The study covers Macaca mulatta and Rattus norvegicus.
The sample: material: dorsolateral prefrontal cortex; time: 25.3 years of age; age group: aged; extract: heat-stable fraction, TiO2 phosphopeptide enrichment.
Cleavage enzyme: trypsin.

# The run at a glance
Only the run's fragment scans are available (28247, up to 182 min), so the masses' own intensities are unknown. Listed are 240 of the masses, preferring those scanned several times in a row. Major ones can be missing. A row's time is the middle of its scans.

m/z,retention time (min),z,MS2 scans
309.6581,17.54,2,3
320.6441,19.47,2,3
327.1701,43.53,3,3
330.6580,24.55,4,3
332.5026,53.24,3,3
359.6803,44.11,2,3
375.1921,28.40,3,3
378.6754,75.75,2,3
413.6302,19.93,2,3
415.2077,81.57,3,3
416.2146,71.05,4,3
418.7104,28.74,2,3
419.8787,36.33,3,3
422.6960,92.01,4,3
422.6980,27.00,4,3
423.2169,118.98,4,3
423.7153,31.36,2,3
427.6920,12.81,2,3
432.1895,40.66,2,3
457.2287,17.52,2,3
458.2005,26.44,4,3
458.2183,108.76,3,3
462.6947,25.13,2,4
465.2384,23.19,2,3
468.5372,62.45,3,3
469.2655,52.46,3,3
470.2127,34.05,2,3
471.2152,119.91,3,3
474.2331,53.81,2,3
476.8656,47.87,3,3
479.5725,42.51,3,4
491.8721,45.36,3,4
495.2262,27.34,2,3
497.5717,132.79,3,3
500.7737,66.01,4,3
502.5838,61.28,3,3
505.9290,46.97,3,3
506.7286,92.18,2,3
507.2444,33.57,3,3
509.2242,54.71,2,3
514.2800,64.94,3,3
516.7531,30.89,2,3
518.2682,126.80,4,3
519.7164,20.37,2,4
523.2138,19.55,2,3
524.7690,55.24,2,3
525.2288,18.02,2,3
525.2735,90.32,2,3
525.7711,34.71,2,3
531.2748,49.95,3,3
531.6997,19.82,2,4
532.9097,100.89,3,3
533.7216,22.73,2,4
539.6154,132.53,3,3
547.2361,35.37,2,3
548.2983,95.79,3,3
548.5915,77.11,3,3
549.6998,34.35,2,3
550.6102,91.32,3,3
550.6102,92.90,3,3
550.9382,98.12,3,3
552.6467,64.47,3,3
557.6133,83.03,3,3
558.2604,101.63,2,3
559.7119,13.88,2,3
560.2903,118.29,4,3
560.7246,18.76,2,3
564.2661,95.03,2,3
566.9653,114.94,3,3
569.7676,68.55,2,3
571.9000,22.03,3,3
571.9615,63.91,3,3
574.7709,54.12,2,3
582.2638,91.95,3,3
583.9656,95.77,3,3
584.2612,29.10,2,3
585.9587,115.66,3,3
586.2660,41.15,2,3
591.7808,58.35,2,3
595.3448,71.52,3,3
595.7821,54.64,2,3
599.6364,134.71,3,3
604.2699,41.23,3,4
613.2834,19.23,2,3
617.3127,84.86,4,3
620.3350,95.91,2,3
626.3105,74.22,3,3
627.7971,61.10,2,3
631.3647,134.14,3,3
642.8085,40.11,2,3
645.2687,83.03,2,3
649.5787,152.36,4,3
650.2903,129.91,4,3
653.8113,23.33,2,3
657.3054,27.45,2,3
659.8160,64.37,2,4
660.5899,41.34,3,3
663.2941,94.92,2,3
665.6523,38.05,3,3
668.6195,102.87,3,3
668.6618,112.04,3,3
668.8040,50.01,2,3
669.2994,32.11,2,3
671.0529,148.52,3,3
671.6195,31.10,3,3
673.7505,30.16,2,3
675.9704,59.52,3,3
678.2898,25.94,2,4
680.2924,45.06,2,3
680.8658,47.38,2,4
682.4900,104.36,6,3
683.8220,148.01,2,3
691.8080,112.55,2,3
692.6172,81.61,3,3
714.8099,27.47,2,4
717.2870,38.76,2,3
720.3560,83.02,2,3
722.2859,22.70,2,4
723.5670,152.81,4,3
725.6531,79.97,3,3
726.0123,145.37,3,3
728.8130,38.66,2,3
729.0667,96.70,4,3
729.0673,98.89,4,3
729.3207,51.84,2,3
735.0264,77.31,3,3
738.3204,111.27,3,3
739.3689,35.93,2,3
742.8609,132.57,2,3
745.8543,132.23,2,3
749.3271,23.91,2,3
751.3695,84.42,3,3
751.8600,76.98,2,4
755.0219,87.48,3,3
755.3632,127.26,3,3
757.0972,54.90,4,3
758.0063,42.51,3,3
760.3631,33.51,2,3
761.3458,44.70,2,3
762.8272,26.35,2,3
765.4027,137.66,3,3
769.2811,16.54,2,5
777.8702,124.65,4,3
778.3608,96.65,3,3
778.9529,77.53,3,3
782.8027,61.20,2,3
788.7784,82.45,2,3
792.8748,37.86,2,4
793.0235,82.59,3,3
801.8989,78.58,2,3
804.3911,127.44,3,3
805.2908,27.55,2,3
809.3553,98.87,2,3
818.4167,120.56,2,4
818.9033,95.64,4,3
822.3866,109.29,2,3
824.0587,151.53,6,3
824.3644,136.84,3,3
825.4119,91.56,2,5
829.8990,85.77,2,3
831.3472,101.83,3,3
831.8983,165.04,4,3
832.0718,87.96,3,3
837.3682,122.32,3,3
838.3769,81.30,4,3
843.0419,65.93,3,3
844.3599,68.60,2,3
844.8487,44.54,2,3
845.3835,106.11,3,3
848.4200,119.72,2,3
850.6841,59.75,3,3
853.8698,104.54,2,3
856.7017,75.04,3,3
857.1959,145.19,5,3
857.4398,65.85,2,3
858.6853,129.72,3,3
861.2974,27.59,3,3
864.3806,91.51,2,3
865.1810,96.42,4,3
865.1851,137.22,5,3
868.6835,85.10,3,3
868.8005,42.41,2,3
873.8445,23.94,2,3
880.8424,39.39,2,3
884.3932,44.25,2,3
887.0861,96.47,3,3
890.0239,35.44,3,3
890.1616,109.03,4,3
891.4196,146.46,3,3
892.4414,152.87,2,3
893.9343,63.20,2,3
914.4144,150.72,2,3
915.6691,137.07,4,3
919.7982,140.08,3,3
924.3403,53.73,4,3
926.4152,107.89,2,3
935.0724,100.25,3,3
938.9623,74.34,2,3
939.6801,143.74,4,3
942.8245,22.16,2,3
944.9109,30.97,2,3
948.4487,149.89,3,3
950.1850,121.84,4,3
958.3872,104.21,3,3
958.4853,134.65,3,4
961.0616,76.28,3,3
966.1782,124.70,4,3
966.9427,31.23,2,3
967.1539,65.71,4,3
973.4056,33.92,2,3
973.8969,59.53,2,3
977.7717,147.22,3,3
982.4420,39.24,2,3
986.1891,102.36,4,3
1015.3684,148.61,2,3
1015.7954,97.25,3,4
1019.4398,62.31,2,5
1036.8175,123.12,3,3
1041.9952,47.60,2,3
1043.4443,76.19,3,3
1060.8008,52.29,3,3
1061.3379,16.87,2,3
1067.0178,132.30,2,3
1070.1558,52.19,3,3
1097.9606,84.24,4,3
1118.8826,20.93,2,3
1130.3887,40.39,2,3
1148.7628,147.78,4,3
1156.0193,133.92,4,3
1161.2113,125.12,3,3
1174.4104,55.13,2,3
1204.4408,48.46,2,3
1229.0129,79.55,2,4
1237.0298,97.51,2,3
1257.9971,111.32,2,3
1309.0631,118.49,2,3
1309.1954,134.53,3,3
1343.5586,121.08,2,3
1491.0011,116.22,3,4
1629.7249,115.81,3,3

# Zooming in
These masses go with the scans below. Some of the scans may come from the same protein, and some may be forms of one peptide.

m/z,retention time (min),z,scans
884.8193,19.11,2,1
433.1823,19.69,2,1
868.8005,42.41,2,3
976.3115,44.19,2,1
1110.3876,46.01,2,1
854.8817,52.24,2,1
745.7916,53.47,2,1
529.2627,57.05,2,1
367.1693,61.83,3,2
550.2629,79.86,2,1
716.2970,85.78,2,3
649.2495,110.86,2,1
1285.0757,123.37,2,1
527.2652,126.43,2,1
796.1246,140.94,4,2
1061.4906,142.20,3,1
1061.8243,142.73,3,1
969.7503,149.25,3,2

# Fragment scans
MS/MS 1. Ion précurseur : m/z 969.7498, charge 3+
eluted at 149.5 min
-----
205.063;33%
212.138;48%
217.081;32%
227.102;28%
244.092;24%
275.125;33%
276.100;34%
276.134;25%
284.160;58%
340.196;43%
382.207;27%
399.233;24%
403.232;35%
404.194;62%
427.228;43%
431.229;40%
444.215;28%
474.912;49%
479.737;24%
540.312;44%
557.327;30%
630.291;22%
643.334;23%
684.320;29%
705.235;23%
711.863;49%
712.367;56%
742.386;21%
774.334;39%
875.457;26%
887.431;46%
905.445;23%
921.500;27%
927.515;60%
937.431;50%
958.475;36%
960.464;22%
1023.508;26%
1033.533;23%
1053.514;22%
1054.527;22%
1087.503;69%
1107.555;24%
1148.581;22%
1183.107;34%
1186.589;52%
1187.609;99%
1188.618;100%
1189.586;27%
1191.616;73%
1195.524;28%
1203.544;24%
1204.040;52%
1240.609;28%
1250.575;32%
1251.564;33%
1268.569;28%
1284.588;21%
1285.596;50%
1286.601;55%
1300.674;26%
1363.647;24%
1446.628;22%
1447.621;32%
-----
Peak labels:
m/z 276.13: b2 +KM[Oxidation]
m/z 404.19: b4 +GA
m/z 630.29: b6 +PE
m/z 774.33: b8 +SG
m/z 887.43: b9 +L
m/z 444.22: b9^2
m/z 958.48: b10 +A
m/z 479.74: b10^2
m/z 1087.50: b11 +E
m/z 1250.58: b12 +Y
m/z 1363.65: b13 +L
m/z 217.08: y2-H2O
m/z 705.24: y7-H3PO4
m/z 1446.63: y13-H3PO4
m/z 1203.54: y22-H3PO4^2
m/z 212.14: b2-CH4SO
m/z 340.20: b4-CH4SO
m/z 1023.51: b11-CH4SO
m/z 937.43: b17-NH3^2
m/z 276.10: internal-M[Oxidation]GA
m/z 1204.04: y22-H3PO4^2 13C
m/z 1447.62: y13-H3PO4 13C
Best hit: KM[Oxidation]GAPESGLAEYLFDKHTLGDS[Phospho]DNES
Conf.: weak
Runners-up: KM[Oxidation]GAPESGLAEYLFDKHT[Phospho]LGDSDNES (very weak)
Too few site-determining ions to place the modification firmly.
Source protein: Ferritin (LOC699053, F7F2L7)

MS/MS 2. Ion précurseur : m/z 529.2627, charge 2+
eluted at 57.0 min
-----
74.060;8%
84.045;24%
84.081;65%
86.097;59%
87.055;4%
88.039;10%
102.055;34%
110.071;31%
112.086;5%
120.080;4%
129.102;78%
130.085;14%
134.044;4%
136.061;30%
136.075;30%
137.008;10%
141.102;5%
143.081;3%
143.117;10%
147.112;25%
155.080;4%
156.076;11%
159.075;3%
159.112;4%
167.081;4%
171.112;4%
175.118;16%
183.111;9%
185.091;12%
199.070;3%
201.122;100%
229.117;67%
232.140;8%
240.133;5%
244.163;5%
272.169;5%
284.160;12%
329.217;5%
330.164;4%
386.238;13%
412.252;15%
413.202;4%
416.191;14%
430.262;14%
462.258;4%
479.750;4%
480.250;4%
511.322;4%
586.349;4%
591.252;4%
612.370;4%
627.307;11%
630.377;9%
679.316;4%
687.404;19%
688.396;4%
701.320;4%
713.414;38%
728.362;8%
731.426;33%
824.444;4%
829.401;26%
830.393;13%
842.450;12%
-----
Peak labels:
m/z 147.11: y1 +K
m/z 627.31: y5
m/z 728.36: y6 +T
m/z 829.40: y7 +T
m/z 229.12: b2 +VE
m/z 330.16: b3 +T
m/z 129.10: y1-H2O
m/z 130.09: y1-NH3
m/z 329.22: y3-H3PO4
m/z 430.26: y4-H3PO4
m/z 630.38: y6-H3PO4
m/z 731.43: y7-H3PO4
m/z 413.20: b4-H2O
m/z 201.12: a2
m/z 74.06: immonium T
m/z 84.05: immonium E-H2O
m/z 84.08: immonium K-NH3
m/z 86.10: immonium L/I
m/z 102.06: immonium E
Best hit: VETTVTS[Phospho]LK
Conf.: strong
Runners-up: VETTVT[Phospho]SLK (very weak)
Too few site-determining ions to place the modification firmly.
Source protein: TPD52 like 1 (TPD52L1, A0A5F8APT0)

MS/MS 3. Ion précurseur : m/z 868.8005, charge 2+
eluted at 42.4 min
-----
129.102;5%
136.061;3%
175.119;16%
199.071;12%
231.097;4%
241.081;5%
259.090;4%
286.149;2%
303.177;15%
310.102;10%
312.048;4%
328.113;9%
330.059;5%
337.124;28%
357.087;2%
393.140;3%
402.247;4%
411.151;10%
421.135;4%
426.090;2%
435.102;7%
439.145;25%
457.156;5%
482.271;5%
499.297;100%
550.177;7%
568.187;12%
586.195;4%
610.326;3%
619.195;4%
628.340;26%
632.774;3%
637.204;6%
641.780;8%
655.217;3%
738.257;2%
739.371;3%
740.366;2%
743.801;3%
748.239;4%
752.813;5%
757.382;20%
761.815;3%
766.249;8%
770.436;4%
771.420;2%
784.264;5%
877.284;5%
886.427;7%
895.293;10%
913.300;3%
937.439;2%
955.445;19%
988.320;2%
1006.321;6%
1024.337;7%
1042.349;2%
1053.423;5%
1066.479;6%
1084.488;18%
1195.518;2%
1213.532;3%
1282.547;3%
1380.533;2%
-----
Peak labels:
m/z 175.12: y1 +R
m/z 303.18: y2 +Q
m/z 402.25: y3 +V
m/z 499.30: y4 +P
m/z 628.34: y5 +E
m/z 757.38: y6 +E
m/z 886.43: y7 +E
m/z 1053.42: y8 +S[Phospho]
m/z 259.09: b2 +EE
m/z 426.09: b3 +S[Phospho]
m/z 286.15: y2-NH3
m/z 482.27: y4-NH3
m/z 610.33: y5-H2O
m/z 739.37: y6-H2O
m/z 955.45: y8-H3PO4
m/z 1084.49: y9-H3PO4
m/z 1213.53: y10-H3PO4
m/z 1380.53: y11-H3PO4
m/z 241.08: b2-H2O
m/z 328.11: b3-H3PO4
m/z 457.16: b4-H3PO4
m/z 586.20: b5-H3PO4
m/z 231.10: a2
Best hit: EES[Phospho]EES[Phospho]EEEPVQR
Conf.: very strong
Runners-up: -
Source protein: HIRA interacting protein 3 (HIRIP3, F6UD07)

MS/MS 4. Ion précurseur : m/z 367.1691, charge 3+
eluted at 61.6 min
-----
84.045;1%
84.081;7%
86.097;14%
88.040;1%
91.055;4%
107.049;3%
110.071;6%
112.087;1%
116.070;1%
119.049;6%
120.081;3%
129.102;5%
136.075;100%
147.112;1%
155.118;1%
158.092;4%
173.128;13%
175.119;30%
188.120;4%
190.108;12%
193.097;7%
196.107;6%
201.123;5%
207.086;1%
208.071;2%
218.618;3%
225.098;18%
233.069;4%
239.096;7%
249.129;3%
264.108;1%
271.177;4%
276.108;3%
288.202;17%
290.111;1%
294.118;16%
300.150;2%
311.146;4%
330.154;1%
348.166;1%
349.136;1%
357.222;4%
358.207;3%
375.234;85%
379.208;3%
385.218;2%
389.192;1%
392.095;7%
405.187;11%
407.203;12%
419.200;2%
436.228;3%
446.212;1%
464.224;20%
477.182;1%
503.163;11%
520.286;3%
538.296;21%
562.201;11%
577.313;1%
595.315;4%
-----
Peak labels:
m/z 175.12: y1 +R
m/z 288.20: y2 +I
m/z 375.23: y3 +S
m/z 188.12: y3^2
m/z 538.30: y4 +Y
m/z 595.32: y5 +G
m/z 225.10: b2 +SH
m/z 392.10: b3 +S[Phospho]
m/z 562.20: b5 +IG
m/z 158.09: y1-NH3
m/z 271.18: y2-NH3
m/z 357.22: y3-H2O
m/z 358.21: y3-NH3
m/z 520.29: y4-H2O
m/z 577.31: y5-H2O
m/z 207.09: b2-H2O
m/z 294.12: b3-H3PO4
m/z 407.20: b4-H3PO4
m/z 464.22: b5-H3PO4
m/z 173.13: internal-SI-CO
m/z 201.12: internal-SI
m/z 86.10: immonium L/I
m/z 110.07: immonium H
m/z 112.09: immonium R-NH3
m/z 136.08: immonium Y
Best hit: SHS[Phospho]IGYSIR
Conf.: very strong
Runners-up: -
Source protein: TPD52 like 1 (TPD52L1, A0A5F8APT0)

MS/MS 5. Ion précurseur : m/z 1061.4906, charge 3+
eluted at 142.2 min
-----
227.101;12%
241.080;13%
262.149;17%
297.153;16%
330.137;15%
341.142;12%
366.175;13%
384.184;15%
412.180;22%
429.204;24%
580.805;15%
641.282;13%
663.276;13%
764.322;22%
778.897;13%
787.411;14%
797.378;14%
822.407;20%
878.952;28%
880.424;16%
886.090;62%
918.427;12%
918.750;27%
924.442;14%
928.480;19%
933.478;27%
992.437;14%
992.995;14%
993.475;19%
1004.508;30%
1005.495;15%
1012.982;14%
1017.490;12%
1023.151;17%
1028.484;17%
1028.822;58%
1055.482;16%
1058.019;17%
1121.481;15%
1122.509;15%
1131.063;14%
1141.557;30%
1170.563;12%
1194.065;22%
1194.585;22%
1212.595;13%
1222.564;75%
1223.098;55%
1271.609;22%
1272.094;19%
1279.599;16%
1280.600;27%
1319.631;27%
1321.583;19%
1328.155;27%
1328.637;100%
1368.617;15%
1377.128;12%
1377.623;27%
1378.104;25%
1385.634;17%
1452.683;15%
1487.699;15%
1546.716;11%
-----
Peak labels:
m/z 580.81: y12^2
m/z 778.90: y16^2
m/z 822.41: y17^2 +S
m/z 878.95: y18^2 +L
m/z 928.48: y19^2 +V
m/z 993.00: y20^2 +E
m/z 1131.06: y22^2 +FE
m/z 1377.62: y27^2
m/z 429.20: b5
m/z 641.28: b7 +PN[Deamidated]
m/z 1194.07: y24-H3PO4^2
m/z 1328.64: y27-H3PO4^2
m/z 1368.62: y27-H2O^2
m/z 1385.63: y28-H3PO4^2
m/z 297.15: b4-H2O
m/z 412.18: b5-NH3
m/z 1028.82: parent-H3PO4^3
m/z 1055.48: parent-H2O^3
m/z 330.14: internal-GGTN
Best hit: VGGTNPN[Deamidated]GGS[Phospho]FEEVLSSTAHASAQSLAGGSRR
Conf.: strong
Runners-up: -
Source protein: TPD52 like 1 (TPD52L1, A0A5F8APT0)

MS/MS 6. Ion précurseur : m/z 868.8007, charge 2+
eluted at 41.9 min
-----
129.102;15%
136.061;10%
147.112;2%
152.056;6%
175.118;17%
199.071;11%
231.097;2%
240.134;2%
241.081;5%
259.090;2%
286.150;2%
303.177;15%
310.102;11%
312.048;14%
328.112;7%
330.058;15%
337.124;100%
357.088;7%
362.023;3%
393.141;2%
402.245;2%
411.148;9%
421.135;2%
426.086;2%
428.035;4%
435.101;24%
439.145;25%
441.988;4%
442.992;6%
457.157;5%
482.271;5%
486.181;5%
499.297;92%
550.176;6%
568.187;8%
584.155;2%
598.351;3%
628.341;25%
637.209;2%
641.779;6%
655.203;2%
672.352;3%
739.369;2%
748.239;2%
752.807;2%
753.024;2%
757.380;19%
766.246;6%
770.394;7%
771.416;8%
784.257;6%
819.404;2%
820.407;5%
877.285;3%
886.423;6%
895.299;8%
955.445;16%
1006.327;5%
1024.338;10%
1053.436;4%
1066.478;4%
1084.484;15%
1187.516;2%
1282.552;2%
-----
The same precursor as scan 3. Shared peaks include that scan's b3, y1, y2, y3, y4, y5, y6 and y7.
Peak labels:
m/z 175.12: y1 +R
m/z 303.18: y2 +Q
m/z 402.25: y3 +V
m/z 499.30: y4 +P
m/z 628.34: y5 +E
m/z 757.38: y6 +E
m/z 886.42: y7 +E
m/z 259.09: b2 +EE
m/z 426.09: b3 +S[Phospho]
m/z 286.15: y2-NH3
m/z 482.27: y4-NH3
m/z 739.37: y6-H2O
m/z 955.45: y8-H3PO4
m/z 1084.48: y9-H3PO4
m/z 241.08: b2-H2O
m/z 328.11: b3-H3PO4
m/z 457.16: b4-H3PO4
m/z 231.10: a2
Best hit: EES[Phospho]EES[Phospho]EEEPVQR
Conf.: very strong
Runners-up: -
Source protein: HIRA interacting protein 3 (HIRIP3, F6UD07)

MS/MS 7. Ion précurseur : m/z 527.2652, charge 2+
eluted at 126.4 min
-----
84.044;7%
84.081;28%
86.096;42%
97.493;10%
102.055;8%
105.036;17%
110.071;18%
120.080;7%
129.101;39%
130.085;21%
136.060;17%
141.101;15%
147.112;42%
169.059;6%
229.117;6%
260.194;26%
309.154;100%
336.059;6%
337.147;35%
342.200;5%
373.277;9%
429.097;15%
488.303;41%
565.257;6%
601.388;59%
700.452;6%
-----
Peak labels:
m/z 147.11: y1 +K
m/z 260.19: y2 +L
m/z 373.28: y3 +I
m/z 488.30: y4 +D
m/z 601.39: y5 +L
m/z 700.45: y6 +V
m/z 129.10: y1-H2O
m/z 130.09: y1-NH3
m/z 169.06: b2-H2O
m/z 336.06: b3-H2O
m/z 102.06: a1
m/z 229.12: internal-LD
m/z 342.20: internal-LDI
m/z 84.04: immonium E-H2O
m/z 84.08: immonium K-NH3
m/z 86.10: immonium L/I
Best hit: EGS[Phospho]VLDILK
Conf.: very strong
Runners-up: -
Source protein: Nuclear pore complex protein Nup153 (NUP153, F6V9A5)

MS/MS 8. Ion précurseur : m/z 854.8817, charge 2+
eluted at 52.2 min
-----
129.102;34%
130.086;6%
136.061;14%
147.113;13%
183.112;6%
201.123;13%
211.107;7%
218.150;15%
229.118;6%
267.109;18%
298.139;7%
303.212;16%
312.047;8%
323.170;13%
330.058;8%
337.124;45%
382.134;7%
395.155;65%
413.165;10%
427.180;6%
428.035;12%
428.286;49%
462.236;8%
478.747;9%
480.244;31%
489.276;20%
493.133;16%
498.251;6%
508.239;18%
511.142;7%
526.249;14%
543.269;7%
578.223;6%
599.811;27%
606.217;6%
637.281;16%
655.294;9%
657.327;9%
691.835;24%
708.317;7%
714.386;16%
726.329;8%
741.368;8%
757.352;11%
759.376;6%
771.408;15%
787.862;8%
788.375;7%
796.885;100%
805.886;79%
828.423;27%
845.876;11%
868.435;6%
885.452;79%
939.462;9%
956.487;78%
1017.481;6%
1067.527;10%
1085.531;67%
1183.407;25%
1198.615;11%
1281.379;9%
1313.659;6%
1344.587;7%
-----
Peak labels:
m/z 147.11: y1 +K
m/z 303.21: y2 +R
m/z 489.28: y4 +GE
m/z 714.39: y6 +PQ
m/z 771.41: y7 +G
m/z 828.42: y8 +G
m/z 885.45: y9 +G
m/z 956.49: y10 +A
m/z 478.75: y10^2
m/z 1085.53: y11 +E
m/z 543.27: y11^2
m/z 1198.62: y12 +I
m/z 599.81: y12^2
m/z 657.33: y13^2 +D
m/z 229.12: b2 +EV
m/z 511.14: b4 +S[Phospho]D
m/z 129.10: y1-H2O
m/z 130.09: y1-NH3
m/z 939.46: y10-NH3
m/z 1067.53: y11-H2O
m/z 691.84: y14-H3PO4^2
m/z 741.37: y15-H3PO4^2
m/z 211.11: b2-H2O
m/z 298.14: b3-H3PO4
m/z 413.17: b4-H3PO4
m/z 493.13: b4-H2O
m/z 526.25: b5-H3PO4
m/z 606.22: b5-H2O
m/z 655.29: b6-H3PO4
m/z 726.33: b7-H3PO4
m/z 201.12: a2
m/z 805.89: parent-H3PO4^2
m/z 845.88: parent-H2O^2
Best hit: EVS[Phospho]DIEAGGGPQGERK
Conf.: very strong
Runners-up: -
Source protein: HIRA interacting protein 3 (HIRIP3, F6UD07)

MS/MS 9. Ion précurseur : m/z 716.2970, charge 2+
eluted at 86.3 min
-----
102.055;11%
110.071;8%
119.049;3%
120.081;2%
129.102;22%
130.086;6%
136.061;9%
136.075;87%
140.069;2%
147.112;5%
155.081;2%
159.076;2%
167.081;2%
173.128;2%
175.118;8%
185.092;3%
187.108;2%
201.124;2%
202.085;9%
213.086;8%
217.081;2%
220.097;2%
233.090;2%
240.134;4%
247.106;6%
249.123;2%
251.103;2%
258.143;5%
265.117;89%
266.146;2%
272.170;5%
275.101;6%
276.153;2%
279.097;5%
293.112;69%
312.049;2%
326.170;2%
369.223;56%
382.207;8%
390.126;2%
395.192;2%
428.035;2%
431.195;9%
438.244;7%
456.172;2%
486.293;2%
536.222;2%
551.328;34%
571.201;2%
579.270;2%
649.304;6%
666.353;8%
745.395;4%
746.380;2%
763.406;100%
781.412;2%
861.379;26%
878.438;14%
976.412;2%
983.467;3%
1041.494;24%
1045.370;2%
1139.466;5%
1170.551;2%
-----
Peak labels:
m/z 175.12: y1 +R
m/z 272.17: y2 +P
m/z 369.22: y3 +P
m/z 536.22: y4 +S[Phospho]
m/z 649.30: y5 +L
m/z 861.38: y7 +PD
m/z 431.20: y7^2
m/z 976.41: y8 +D
m/z 1139.47: y9 +Y
m/z 293.11: b2 +YE
m/z 456.17: b3 +Y
m/z 571.20: b4 +D
m/z 438.24: y4-H3PO4
m/z 551.33: y5-H3PO4
m/z 666.35: y6-H3PO4
m/z 763.41: y7-H3PO4
m/z 382.21: y7-H3PO4^2
m/z 878.44: y8-H3PO4
m/z 1041.49: y9-H3PO4
m/z 275.10: b2-H2O
m/z 265.12: a2
m/z 185.09: internal-DP-CO
m/z 213.09: internal-DP
m/z 251.10: internal-YD-CO
m/z 279.10: internal-YD
m/z 326.17: internal-PDL
m/z 102.06: immonium E
m/z 136.08: immonium Y
Best hit: YEYDPDLS[Phospho]PPR
Conf.: very strong
Runners-up: -
Source protein: BUD13 homolog (EGK_06923, G7NC41)

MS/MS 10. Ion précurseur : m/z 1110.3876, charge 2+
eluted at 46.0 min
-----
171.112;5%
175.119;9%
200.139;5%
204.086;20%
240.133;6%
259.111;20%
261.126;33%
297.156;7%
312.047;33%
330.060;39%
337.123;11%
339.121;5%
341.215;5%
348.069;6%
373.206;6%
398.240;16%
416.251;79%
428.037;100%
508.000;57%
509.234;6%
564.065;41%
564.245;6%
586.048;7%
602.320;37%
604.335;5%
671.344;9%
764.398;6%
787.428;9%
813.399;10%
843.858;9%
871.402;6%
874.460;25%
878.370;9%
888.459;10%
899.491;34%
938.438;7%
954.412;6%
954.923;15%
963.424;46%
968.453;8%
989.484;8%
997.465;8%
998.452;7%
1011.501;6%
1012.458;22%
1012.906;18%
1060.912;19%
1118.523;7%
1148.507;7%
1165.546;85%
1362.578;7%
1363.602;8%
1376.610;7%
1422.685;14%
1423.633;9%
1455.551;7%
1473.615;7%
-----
Peak labels:
m/z 416.25: y4
m/z 602.32: y6 +GE
m/z 787.43: y8 +GK
m/z 874.46: y9 +S
m/z 989.48: y10 +D
m/z 1118.52: y11 +E
m/z 1362.58: y13 +DE
m/z 171.11: b2 +GL
m/z 200.14: y2-H2O
m/z 398.24: y4-H2O
m/z 1473.62: y14-H2O
m/z 240.13: b3-H3PO4
m/z 297.16: b4-H3PO4
Best hit: GLS[Phospho]GS[Phospho]S[Phospho]EDEEDSGKGEPTAK
Conf.: strong
Runners-up: -
Source protein: HIRA interacting protein 3 (HIRIP3, F6UD07)

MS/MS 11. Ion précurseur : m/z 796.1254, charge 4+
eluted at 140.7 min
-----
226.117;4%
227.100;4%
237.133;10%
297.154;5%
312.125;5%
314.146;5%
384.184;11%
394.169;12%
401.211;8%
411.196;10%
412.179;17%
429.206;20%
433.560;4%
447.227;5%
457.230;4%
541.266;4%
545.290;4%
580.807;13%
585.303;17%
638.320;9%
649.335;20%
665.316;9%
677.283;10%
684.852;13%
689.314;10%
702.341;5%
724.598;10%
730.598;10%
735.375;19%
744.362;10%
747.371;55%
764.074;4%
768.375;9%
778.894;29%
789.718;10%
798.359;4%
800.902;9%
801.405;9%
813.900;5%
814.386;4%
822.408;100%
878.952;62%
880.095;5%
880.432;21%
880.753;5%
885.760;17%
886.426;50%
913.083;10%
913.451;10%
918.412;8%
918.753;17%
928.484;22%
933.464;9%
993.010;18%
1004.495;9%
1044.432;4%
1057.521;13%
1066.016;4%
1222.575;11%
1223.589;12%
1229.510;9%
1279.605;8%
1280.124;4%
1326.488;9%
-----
Compared with scan 5, the neutral mass is about 0.98 Da lighter. Recurring here: that scan's b5, y12^2, y16^2, y17^2, y18^2, y19^2 and y20^2.
Peak labels:
m/z 545.29: y11^2
m/z 580.81: y12^2 +A
m/z 649.34: y13^2 +H
m/z 684.85: y14^2 +A
m/z 735.38: y15^2 +T
m/z 778.89: y16^2 +S
m/z 822.41: y17^2 +S
m/z 878.95: y18^2 +L
m/z 928.48: y19^2 +V
m/z 993.01: y20^2 +E
m/z 1057.52: y21^2 +E
m/z 918.41: y27^3
m/z 429.21: b5
m/z 1326.49: b13
m/z 813.90: y17-NH3^2
m/z 1222.58: y25-H3PO4^2
m/z 1279.61: y26-H3PO4^2
m/z 297.15: b4-H2O
m/z 411.20: b5-H2O
m/z 412.18: b5-NH3
m/z 401.21: a5
m/z 918.75: y27^3 13C
Best hit: VGGTNPNGGS[Phospho]FEEVLSSTAHASAQSLAGGSRR
Conf.: strong
Runners-up: -
Source protein: TPD52 like 1 (TPD52L1, A0A5F8APT0)

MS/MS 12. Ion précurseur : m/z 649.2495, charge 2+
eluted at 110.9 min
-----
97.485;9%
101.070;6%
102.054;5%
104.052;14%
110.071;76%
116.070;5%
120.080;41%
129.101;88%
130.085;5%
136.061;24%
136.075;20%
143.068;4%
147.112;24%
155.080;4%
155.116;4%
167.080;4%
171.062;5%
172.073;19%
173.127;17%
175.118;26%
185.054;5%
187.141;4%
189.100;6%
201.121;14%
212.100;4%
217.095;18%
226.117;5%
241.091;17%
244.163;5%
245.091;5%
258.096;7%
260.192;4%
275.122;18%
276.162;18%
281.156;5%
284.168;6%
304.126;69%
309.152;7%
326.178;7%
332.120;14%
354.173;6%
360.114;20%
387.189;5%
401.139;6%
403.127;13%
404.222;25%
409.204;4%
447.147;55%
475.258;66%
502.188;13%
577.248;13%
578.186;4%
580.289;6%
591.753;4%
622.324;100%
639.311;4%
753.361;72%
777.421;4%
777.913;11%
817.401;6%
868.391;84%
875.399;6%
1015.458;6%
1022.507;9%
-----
Peak labels:
m/z 175.12: y1 +R
m/z 276.16: y2 +T
m/z 404.22: y3 +Q
m/z 475.26: y4 +A
m/z 622.32: y5 +F
m/z 753.36: y6 +M
m/z 868.39: y7 +D
m/z 1015.46: y8 +F
m/z 185.05: b2-H3PO4
m/z 332.12: b3-H3PO4
m/z 447.15: b4-H3PO4
m/z 578.19: b5-H3PO4
m/z 101.07: immonium Q
m/z 104.05: immonium M
m/z 120.08: immonium F
Best hit: DS[Phospho]FDMFAQTR
Conf.: very strong
Runners-up: -
Source protein: TOM1-like protein 2 isoform 3 (TOM1L2, I0FPF0)

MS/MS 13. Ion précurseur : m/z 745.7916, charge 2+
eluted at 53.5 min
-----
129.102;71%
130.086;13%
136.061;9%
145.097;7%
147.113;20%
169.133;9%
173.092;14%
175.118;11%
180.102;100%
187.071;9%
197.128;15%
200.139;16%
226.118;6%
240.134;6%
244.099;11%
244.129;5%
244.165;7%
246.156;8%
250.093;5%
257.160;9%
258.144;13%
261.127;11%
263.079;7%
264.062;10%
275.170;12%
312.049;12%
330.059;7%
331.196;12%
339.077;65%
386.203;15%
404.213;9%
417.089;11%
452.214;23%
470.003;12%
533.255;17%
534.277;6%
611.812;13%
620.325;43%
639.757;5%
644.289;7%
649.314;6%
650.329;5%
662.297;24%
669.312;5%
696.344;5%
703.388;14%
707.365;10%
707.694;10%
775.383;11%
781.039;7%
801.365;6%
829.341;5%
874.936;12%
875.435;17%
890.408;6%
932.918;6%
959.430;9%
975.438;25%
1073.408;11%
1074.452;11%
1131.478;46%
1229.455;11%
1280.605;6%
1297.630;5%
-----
Peak labels:
m/z 147.11: y1 +K
m/z 275.17: y2 +Q
m/z 404.21: y3 +E
m/z 533.26: y4 +E
m/z 662.30: y5 +E
m/z 775.38: y6 +I
m/z 890.41: y7 +D
m/z 1229.46: y10 +GDS[Phospho]
m/z 261.13: b2 +LM[Oxidation]
m/z 129.10: y1-H2O
m/z 130.09: y1-NH3
m/z 257.16: y2-H2O
m/z 258.14: y2-NH3
m/z 386.20: y3-H2O
m/z 644.29: y5-H2O
m/z 959.43: y8-H3PO4
m/z 1074.45: y9-H3PO4
m/z 1131.48: y10-H3PO4
m/z 639.76: y11-H3PO4^2
m/z 197.13: b2-CH4SO
Best hit: LM[Oxidation]GDS[Phospho]DIEEEQK isolated at M+1
Conf.: very strong
Runners-up: -
Source protein: HIRA interacting protein 3 (HIRIP3, F6UD07)

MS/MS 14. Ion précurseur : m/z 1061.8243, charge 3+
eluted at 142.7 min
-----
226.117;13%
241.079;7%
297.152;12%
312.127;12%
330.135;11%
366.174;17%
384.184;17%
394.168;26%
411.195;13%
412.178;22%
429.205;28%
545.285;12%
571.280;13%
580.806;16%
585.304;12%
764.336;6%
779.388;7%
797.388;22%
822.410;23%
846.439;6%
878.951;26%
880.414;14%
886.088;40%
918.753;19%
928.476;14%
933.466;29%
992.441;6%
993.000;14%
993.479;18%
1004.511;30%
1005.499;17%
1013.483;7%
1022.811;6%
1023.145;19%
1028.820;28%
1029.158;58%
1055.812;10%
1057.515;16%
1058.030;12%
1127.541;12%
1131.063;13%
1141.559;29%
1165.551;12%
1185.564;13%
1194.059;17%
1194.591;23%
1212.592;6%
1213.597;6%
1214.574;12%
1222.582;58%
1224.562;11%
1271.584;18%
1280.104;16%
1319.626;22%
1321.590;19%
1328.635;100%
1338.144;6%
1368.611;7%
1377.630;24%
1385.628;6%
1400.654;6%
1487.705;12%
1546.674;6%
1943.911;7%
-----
Peak labels:
m/z 545.29: y11^2
m/z 580.81: y12^2 +A
m/z 822.41: y17^2
m/z 878.95: y18^2 +L
m/z 928.48: y19^2 +V
m/z 993.00: y20^2 +E
m/z 1057.52: y21^2 +E
m/z 1131.06: y22^2 +F
m/z 1214.57: y23^2 +S[Phospho]
m/z 1271.58: y25^2 +GG
m/z 1377.63: y27^2 +PN[Deamidated]
m/z 429.21: b5
m/z 1165.55: y23-H3PO4^2
m/z 1194.06: y24-H3PO4^2
m/z 1222.58: y25-H3PO4^2
m/z 1280.10: y26-H3PO4^2
m/z 1328.64: y27-H3PO4^2
m/z 1368.61: y27-H2O^2
m/z 1385.63: y28-H3PO4^2
m/z 297.15: b4-H2O
m/z 411.20: b5-H2O
m/z 412.18: b5-NH3
m/z 1028.82: parent-H3PO4^3
m/z 1055.81: parent-NH3^3
m/z 1029.16: parent-H3PO4^3 13C
Best hit: VGGTNPN[Deamidated]GGS[Phospho]FEEVLSSTAHASAQSLAGGSRR isolated at M+1
Conf.: strong
Runners-up: -
Source protein: TPD52 like 1 (TPD52L1, A0A5F8APT0)

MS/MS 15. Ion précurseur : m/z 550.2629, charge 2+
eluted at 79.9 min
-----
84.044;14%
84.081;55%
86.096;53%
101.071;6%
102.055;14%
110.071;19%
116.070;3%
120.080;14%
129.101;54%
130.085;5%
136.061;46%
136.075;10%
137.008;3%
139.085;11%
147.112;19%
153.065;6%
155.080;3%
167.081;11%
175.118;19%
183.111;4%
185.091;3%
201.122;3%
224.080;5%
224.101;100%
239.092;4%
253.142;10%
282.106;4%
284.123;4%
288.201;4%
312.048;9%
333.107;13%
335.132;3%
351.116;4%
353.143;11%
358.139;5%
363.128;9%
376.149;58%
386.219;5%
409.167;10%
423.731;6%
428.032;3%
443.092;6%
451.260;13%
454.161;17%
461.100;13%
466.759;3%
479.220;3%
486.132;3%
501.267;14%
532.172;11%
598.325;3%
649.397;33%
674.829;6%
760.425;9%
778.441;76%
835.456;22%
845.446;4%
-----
Peak labels:
m/z 175.12: y1 +R
m/z 288.20: y2 +L
m/z 451.26: y3 +Y
m/z 649.40: y5 +VV
m/z 778.44: y6 +E
m/z 835.46: y7 +G
m/z 466.76: y8^2 +P
m/z 760.43: y6-H2O
m/z 167.08: b2-H3PO4
m/z 224.10: b3-H3PO4
m/z 353.14: b4-H3PO4
m/z 532.17: b5-H2O
m/z 501.27: parent-H3PO4^2
m/z 155.08: internal-PG
m/z 284.12: internal-PGE
m/z 84.04: immonium E-H2O
m/z 86.10: immonium L/I
m/z 102.06: immonium E
m/z 136.08: immonium Y
Best hit: S[Phospho]PGEVVYLR
Conf.: very strong
Runners-up: -
Source protein: Metal transporter (CNNM1, A0A5F7Z9S3)

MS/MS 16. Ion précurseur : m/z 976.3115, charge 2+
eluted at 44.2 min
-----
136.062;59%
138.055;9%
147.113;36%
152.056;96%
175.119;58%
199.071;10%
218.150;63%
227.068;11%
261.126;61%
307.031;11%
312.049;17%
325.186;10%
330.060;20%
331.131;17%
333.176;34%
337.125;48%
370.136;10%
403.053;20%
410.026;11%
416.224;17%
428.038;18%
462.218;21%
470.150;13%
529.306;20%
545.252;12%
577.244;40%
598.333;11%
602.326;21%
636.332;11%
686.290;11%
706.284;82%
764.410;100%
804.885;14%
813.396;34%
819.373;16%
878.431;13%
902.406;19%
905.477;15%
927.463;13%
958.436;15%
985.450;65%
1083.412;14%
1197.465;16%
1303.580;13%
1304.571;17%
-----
Peak labels:
m/z 147.11: y1 +K
m/z 218.15: y2 +A
m/z 333.18: y3 +D
m/z 462.22: y4 +E
m/z 577.24: y5 +D
m/z 706.28: y6 +E
m/z 819.37: y7 +I
m/z 902.41: y8-H3PO4
m/z 1083.41: y9-H3PO4
m/z 1197.47: y10-H3PO4
m/z 199.07: b2-H2O
Best hit: ESSDS[Phospho]ANT[Phospho]T[Phospho]IEDEDAK
Conf.: weak
Runners-up: ESS[Phospho]DSANT[Phospho]T[Phospho]IEDEDAK (very weak); ES[Phospho]SDSANT[Phospho]T[Phospho]IEDEDAK (very weak)
Too few site-determining ions to place the modification firmly.
Source protein: calcium/calmodulin-dependent protein kinase (CAMK2B, F6PKZ8)

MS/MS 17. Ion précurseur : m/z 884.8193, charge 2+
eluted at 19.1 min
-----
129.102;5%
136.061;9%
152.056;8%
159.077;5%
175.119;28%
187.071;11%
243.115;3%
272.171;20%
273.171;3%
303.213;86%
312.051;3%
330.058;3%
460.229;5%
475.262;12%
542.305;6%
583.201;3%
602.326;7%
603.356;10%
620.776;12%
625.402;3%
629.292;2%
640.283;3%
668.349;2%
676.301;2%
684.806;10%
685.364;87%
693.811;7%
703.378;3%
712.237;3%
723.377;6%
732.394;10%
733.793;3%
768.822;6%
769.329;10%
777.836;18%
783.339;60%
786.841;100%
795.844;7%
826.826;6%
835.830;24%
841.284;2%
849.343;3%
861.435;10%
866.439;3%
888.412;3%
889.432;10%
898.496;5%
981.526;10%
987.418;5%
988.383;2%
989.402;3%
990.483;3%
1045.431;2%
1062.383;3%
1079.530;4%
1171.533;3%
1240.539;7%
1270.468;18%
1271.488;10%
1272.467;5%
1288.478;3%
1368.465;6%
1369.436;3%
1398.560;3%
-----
Peak labels:
m/z 175.12: y1 +R
m/z 303.21: y2 +K
m/z 475.26: y4 +GD
m/z 603.36: y5 +K
m/z 732.39: y6 +E
m/z 861.44: y7 +E
m/z 990.48: y8 +E
m/z 187.07: b2 +GE
m/z 159.08: a2
m/z 835.83: parent-H3PO4^2
Best hit: GEES[Phospho]S[Phospho]EEEEKGDKR
Conf.: very strong
Runners-up: -
Source protein: HIRA interacting protein 3 (HIRIP3, F6UD07)

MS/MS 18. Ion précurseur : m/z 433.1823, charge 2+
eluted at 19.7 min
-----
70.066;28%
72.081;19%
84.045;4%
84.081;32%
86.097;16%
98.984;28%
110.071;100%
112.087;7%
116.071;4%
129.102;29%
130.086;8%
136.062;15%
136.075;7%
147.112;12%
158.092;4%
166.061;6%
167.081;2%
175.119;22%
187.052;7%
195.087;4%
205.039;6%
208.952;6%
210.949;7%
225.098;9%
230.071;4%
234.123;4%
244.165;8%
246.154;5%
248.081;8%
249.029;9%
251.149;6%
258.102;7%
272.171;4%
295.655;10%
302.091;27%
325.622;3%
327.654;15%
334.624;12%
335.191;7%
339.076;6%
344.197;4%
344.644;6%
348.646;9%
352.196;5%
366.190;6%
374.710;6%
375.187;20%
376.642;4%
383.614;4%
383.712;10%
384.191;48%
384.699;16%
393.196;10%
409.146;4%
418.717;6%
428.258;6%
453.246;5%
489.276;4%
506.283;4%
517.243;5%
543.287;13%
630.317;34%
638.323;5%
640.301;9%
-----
Peak labels:
m/z 175.12: y1 +R
m/z 246.15: y2 +A
m/z 225.10: b2 +HS
m/z 158.09: y1-NH3
m/z 428.26: y4-H3PO4
m/z 543.29: y5-H3PO4
m/z 630.32: y6-H3PO4
m/z 409.15: b4-H3PO4
m/z 384.19: parent-H3PO4^2
m/z 86.10: immonium L/I
m/z 110.07: immonium H
m/z 112.09: immonium R-NH3
Best hit: HSDS[Phospho]IAR
Conf.: very strong
Runners-up: -
Source protein: Serine/arginine-rich splicing factor 12 (SRSF12, H9Z5D6)

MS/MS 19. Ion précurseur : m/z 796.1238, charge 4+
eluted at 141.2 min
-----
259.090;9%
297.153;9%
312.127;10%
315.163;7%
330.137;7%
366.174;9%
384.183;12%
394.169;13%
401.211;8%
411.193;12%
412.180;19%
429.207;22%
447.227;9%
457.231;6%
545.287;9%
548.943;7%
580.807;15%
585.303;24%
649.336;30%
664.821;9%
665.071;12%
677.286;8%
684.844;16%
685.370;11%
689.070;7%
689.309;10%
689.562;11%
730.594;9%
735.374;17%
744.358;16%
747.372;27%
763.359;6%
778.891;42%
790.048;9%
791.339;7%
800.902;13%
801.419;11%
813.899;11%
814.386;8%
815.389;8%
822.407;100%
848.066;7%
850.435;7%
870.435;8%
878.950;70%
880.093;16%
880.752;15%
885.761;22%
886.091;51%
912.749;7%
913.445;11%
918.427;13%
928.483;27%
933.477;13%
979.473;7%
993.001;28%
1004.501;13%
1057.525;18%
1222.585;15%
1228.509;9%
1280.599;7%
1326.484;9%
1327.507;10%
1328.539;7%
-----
Same precursor as scan 11. Shared peaks include scan 11's y15^2, y16^2, y17^2, y18^2, y19^2, y20^2, y21^2 and y27^3.
Peak labels:
m/z 545.29: y11^2
m/z 580.81: y12^2 +A
m/z 649.34: y13^2 +H
m/z 684.84: y14^2 +A
m/z 735.37: y15^2 +T
m/z 778.89: y16^2 +S
m/z 822.41: y17^2 +S
m/z 878.95: y18^2 +L
m/z 928.48: y19^2 +V
m/z 993.00: y20^2 +E
m/z 1057.53: y21^2 +E
m/z 848.07: y25^3
m/z 918.43: y27^3 +PN
m/z 315.16: b4
m/z 429.21: b5 +N
m/z 1326.48: b13
m/z 813.90: y17-NH3^2
m/z 870.44: y18-NH3^2
m/z 1222.59: y25-H3PO4^2
m/z 297.15: b4-H2O
m/z 411.19: b5-H2O
m/z 412.18: b5-NH3
m/z 1228.51: b13-H3PO4
m/z 401.21: a5
m/z 259.09: internal-EE
m/z 330.14: internal-GGTN
Best hit: VGGTNPNGGS[Phospho]FEEVLSSTAHASAQSLAGGSRR
Conf.: strong
Runners-up: -
Source protein: TPD52 like 1 (TPD52L1, A0A5F8APT0)

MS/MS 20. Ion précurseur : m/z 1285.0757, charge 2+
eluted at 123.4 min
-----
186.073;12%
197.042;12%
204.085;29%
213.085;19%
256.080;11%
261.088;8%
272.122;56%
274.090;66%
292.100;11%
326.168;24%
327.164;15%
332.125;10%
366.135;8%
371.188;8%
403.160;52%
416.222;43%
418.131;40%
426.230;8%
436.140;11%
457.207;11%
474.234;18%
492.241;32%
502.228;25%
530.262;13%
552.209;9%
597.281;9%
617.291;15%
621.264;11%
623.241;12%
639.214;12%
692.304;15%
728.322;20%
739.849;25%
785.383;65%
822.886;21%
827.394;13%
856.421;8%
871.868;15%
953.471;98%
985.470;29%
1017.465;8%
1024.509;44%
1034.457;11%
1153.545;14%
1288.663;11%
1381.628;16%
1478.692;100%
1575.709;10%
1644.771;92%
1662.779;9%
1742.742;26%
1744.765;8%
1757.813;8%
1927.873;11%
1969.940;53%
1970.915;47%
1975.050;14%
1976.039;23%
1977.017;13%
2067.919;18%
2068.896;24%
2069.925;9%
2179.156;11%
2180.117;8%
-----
Peak labels:
m/z 416.22: y4
m/z 530.26: y5 +N
m/z 617.29: y6 +S
m/z 785.38: y8 +PA
m/z 856.42: y9 +A
m/z 953.47: y10 +P
m/z 1024.51: y11 +A
m/z 1153.55: y12 +E
m/z 1381.63: y14 +PM
m/z 1478.69: y15 +P
m/z 739.85: y15^2
m/z 1742.74: y17 +PS[Phospho]
m/z 871.87: y17^2
m/z 2067.92: y20 +PDL
m/z 1034.46: y20^2
m/z 272.12: b3 +AAE
m/z 403.16: b4 +M
m/z 502.23: b5 +V
m/z 827.39: b8 +PDL
m/z 1644.77: y17-H3PO4
m/z 822.89: y17-H3PO4^2
m/z 1969.94: y20-H3PO4
m/z 985.47: y20-H3PO4^2
m/z 474.23: a5
m/z 213.09: internal-PD
m/z 261.09: internal-EM
m/z 326.17: internal-PDL
m/z 327.16: internal-APAS
m/z 332.13: internal-AEM
m/z 457.21: internal-EMVP
Best hit: AAEMVPDLPS[Phospho]PPMEAPAPASNPSGR
Conf.: very strong
Runners-up: -
Source protein: TOM1-like protein 2 isoform 3 (TOM1L2, I0FPF0)

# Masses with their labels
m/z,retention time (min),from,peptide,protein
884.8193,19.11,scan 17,GEES[Phospho]S[Phospho]EEEEKGDKR,HIRIP3
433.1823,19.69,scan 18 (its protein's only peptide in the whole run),HSDS[Phospho]IAR,SRSF12 (rests on one peptide)
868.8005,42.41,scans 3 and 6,EES[Phospho]EES[Phospho]EEEPVQR,HIRIP3
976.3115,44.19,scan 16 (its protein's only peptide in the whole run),ESSDS[Phospho]ANT[Phospho]T[Phospho]IEDEDAK (site uncertain),CAMK2B (rests on one peptide)
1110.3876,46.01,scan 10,GLS[Phospho]GS[Phospho]S[Phospho]EDEEDSGKGEPTAK,HIRIP3
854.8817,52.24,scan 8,EVS[Phospho]DIEAGGGPQGERK,HIRIP3
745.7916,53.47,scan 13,LM[Oxidation]GDS[Phospho]DIEEEQK isolated at M+1,HIRIP3
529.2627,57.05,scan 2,VETTVTS[Phospho]LK (site uncertain),TPD52L1
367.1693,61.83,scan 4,SHS[Phospho]IGYSIR,TPD52L1
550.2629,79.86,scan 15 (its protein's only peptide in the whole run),S[Phospho]PGEVVYLR,CNNM1 (rests on one peptide)
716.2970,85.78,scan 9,YEYDPDLS[Phospho]PPR,BUD13 homolog (G7NC41)
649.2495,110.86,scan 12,DS[Phospho]FDMFAQTR,TOM1L2
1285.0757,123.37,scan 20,AAEMVPDLPS[Phospho]PPMEAPAPASNPSGR,TOM1L2
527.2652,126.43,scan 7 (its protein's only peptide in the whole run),EGS[Phospho]VLDILK,NUP153 (rests on one peptide)
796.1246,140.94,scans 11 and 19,VGGTNPNGGS[Phospho]FEEVLSSTAHASAQSLAGGSRR,TPD52L1
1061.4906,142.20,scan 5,VGGTNPN[Deamidated]GGS[Phospho]FEEVLSSTAHASAQSLAGGSRR,TPD52L1
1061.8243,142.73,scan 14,VGGTNPN[Deamidated]GGS[Phospho]FEEVLSSTAHASAQSLAGGSRR isolated at M+1,TPD52L1
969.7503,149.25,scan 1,KM[Oxidation]GAPESGLAEYLFDKHTLGDS[Phospho]DNES (site uncertain),Ferritin (F7F2L7)

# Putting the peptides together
- Scans 2, 4, 5, 11, 14 and 19: 3 peptides of TPD52 like 1 (TPD52L1, A0A5F8APT0). These scans cover residues 130-138, 159-167 and 170-201 of its 209 residues.
- Scans 3, 6, 8, 10, 13 and 17: 5 peptides of HIRA interacting protein 3 (HIRIP3, F6UD07). These scans cover residues 405-418, 440-452, 529-540, 572-591 and 612-627 of its 800 residues.
- Scans 12 and 20: 2 peptides of TOM1-like protein 2 isoform 3 (TOM1L2, I0FPF0). These scans cover residues 382-391 and 470-494 of its 507 residues.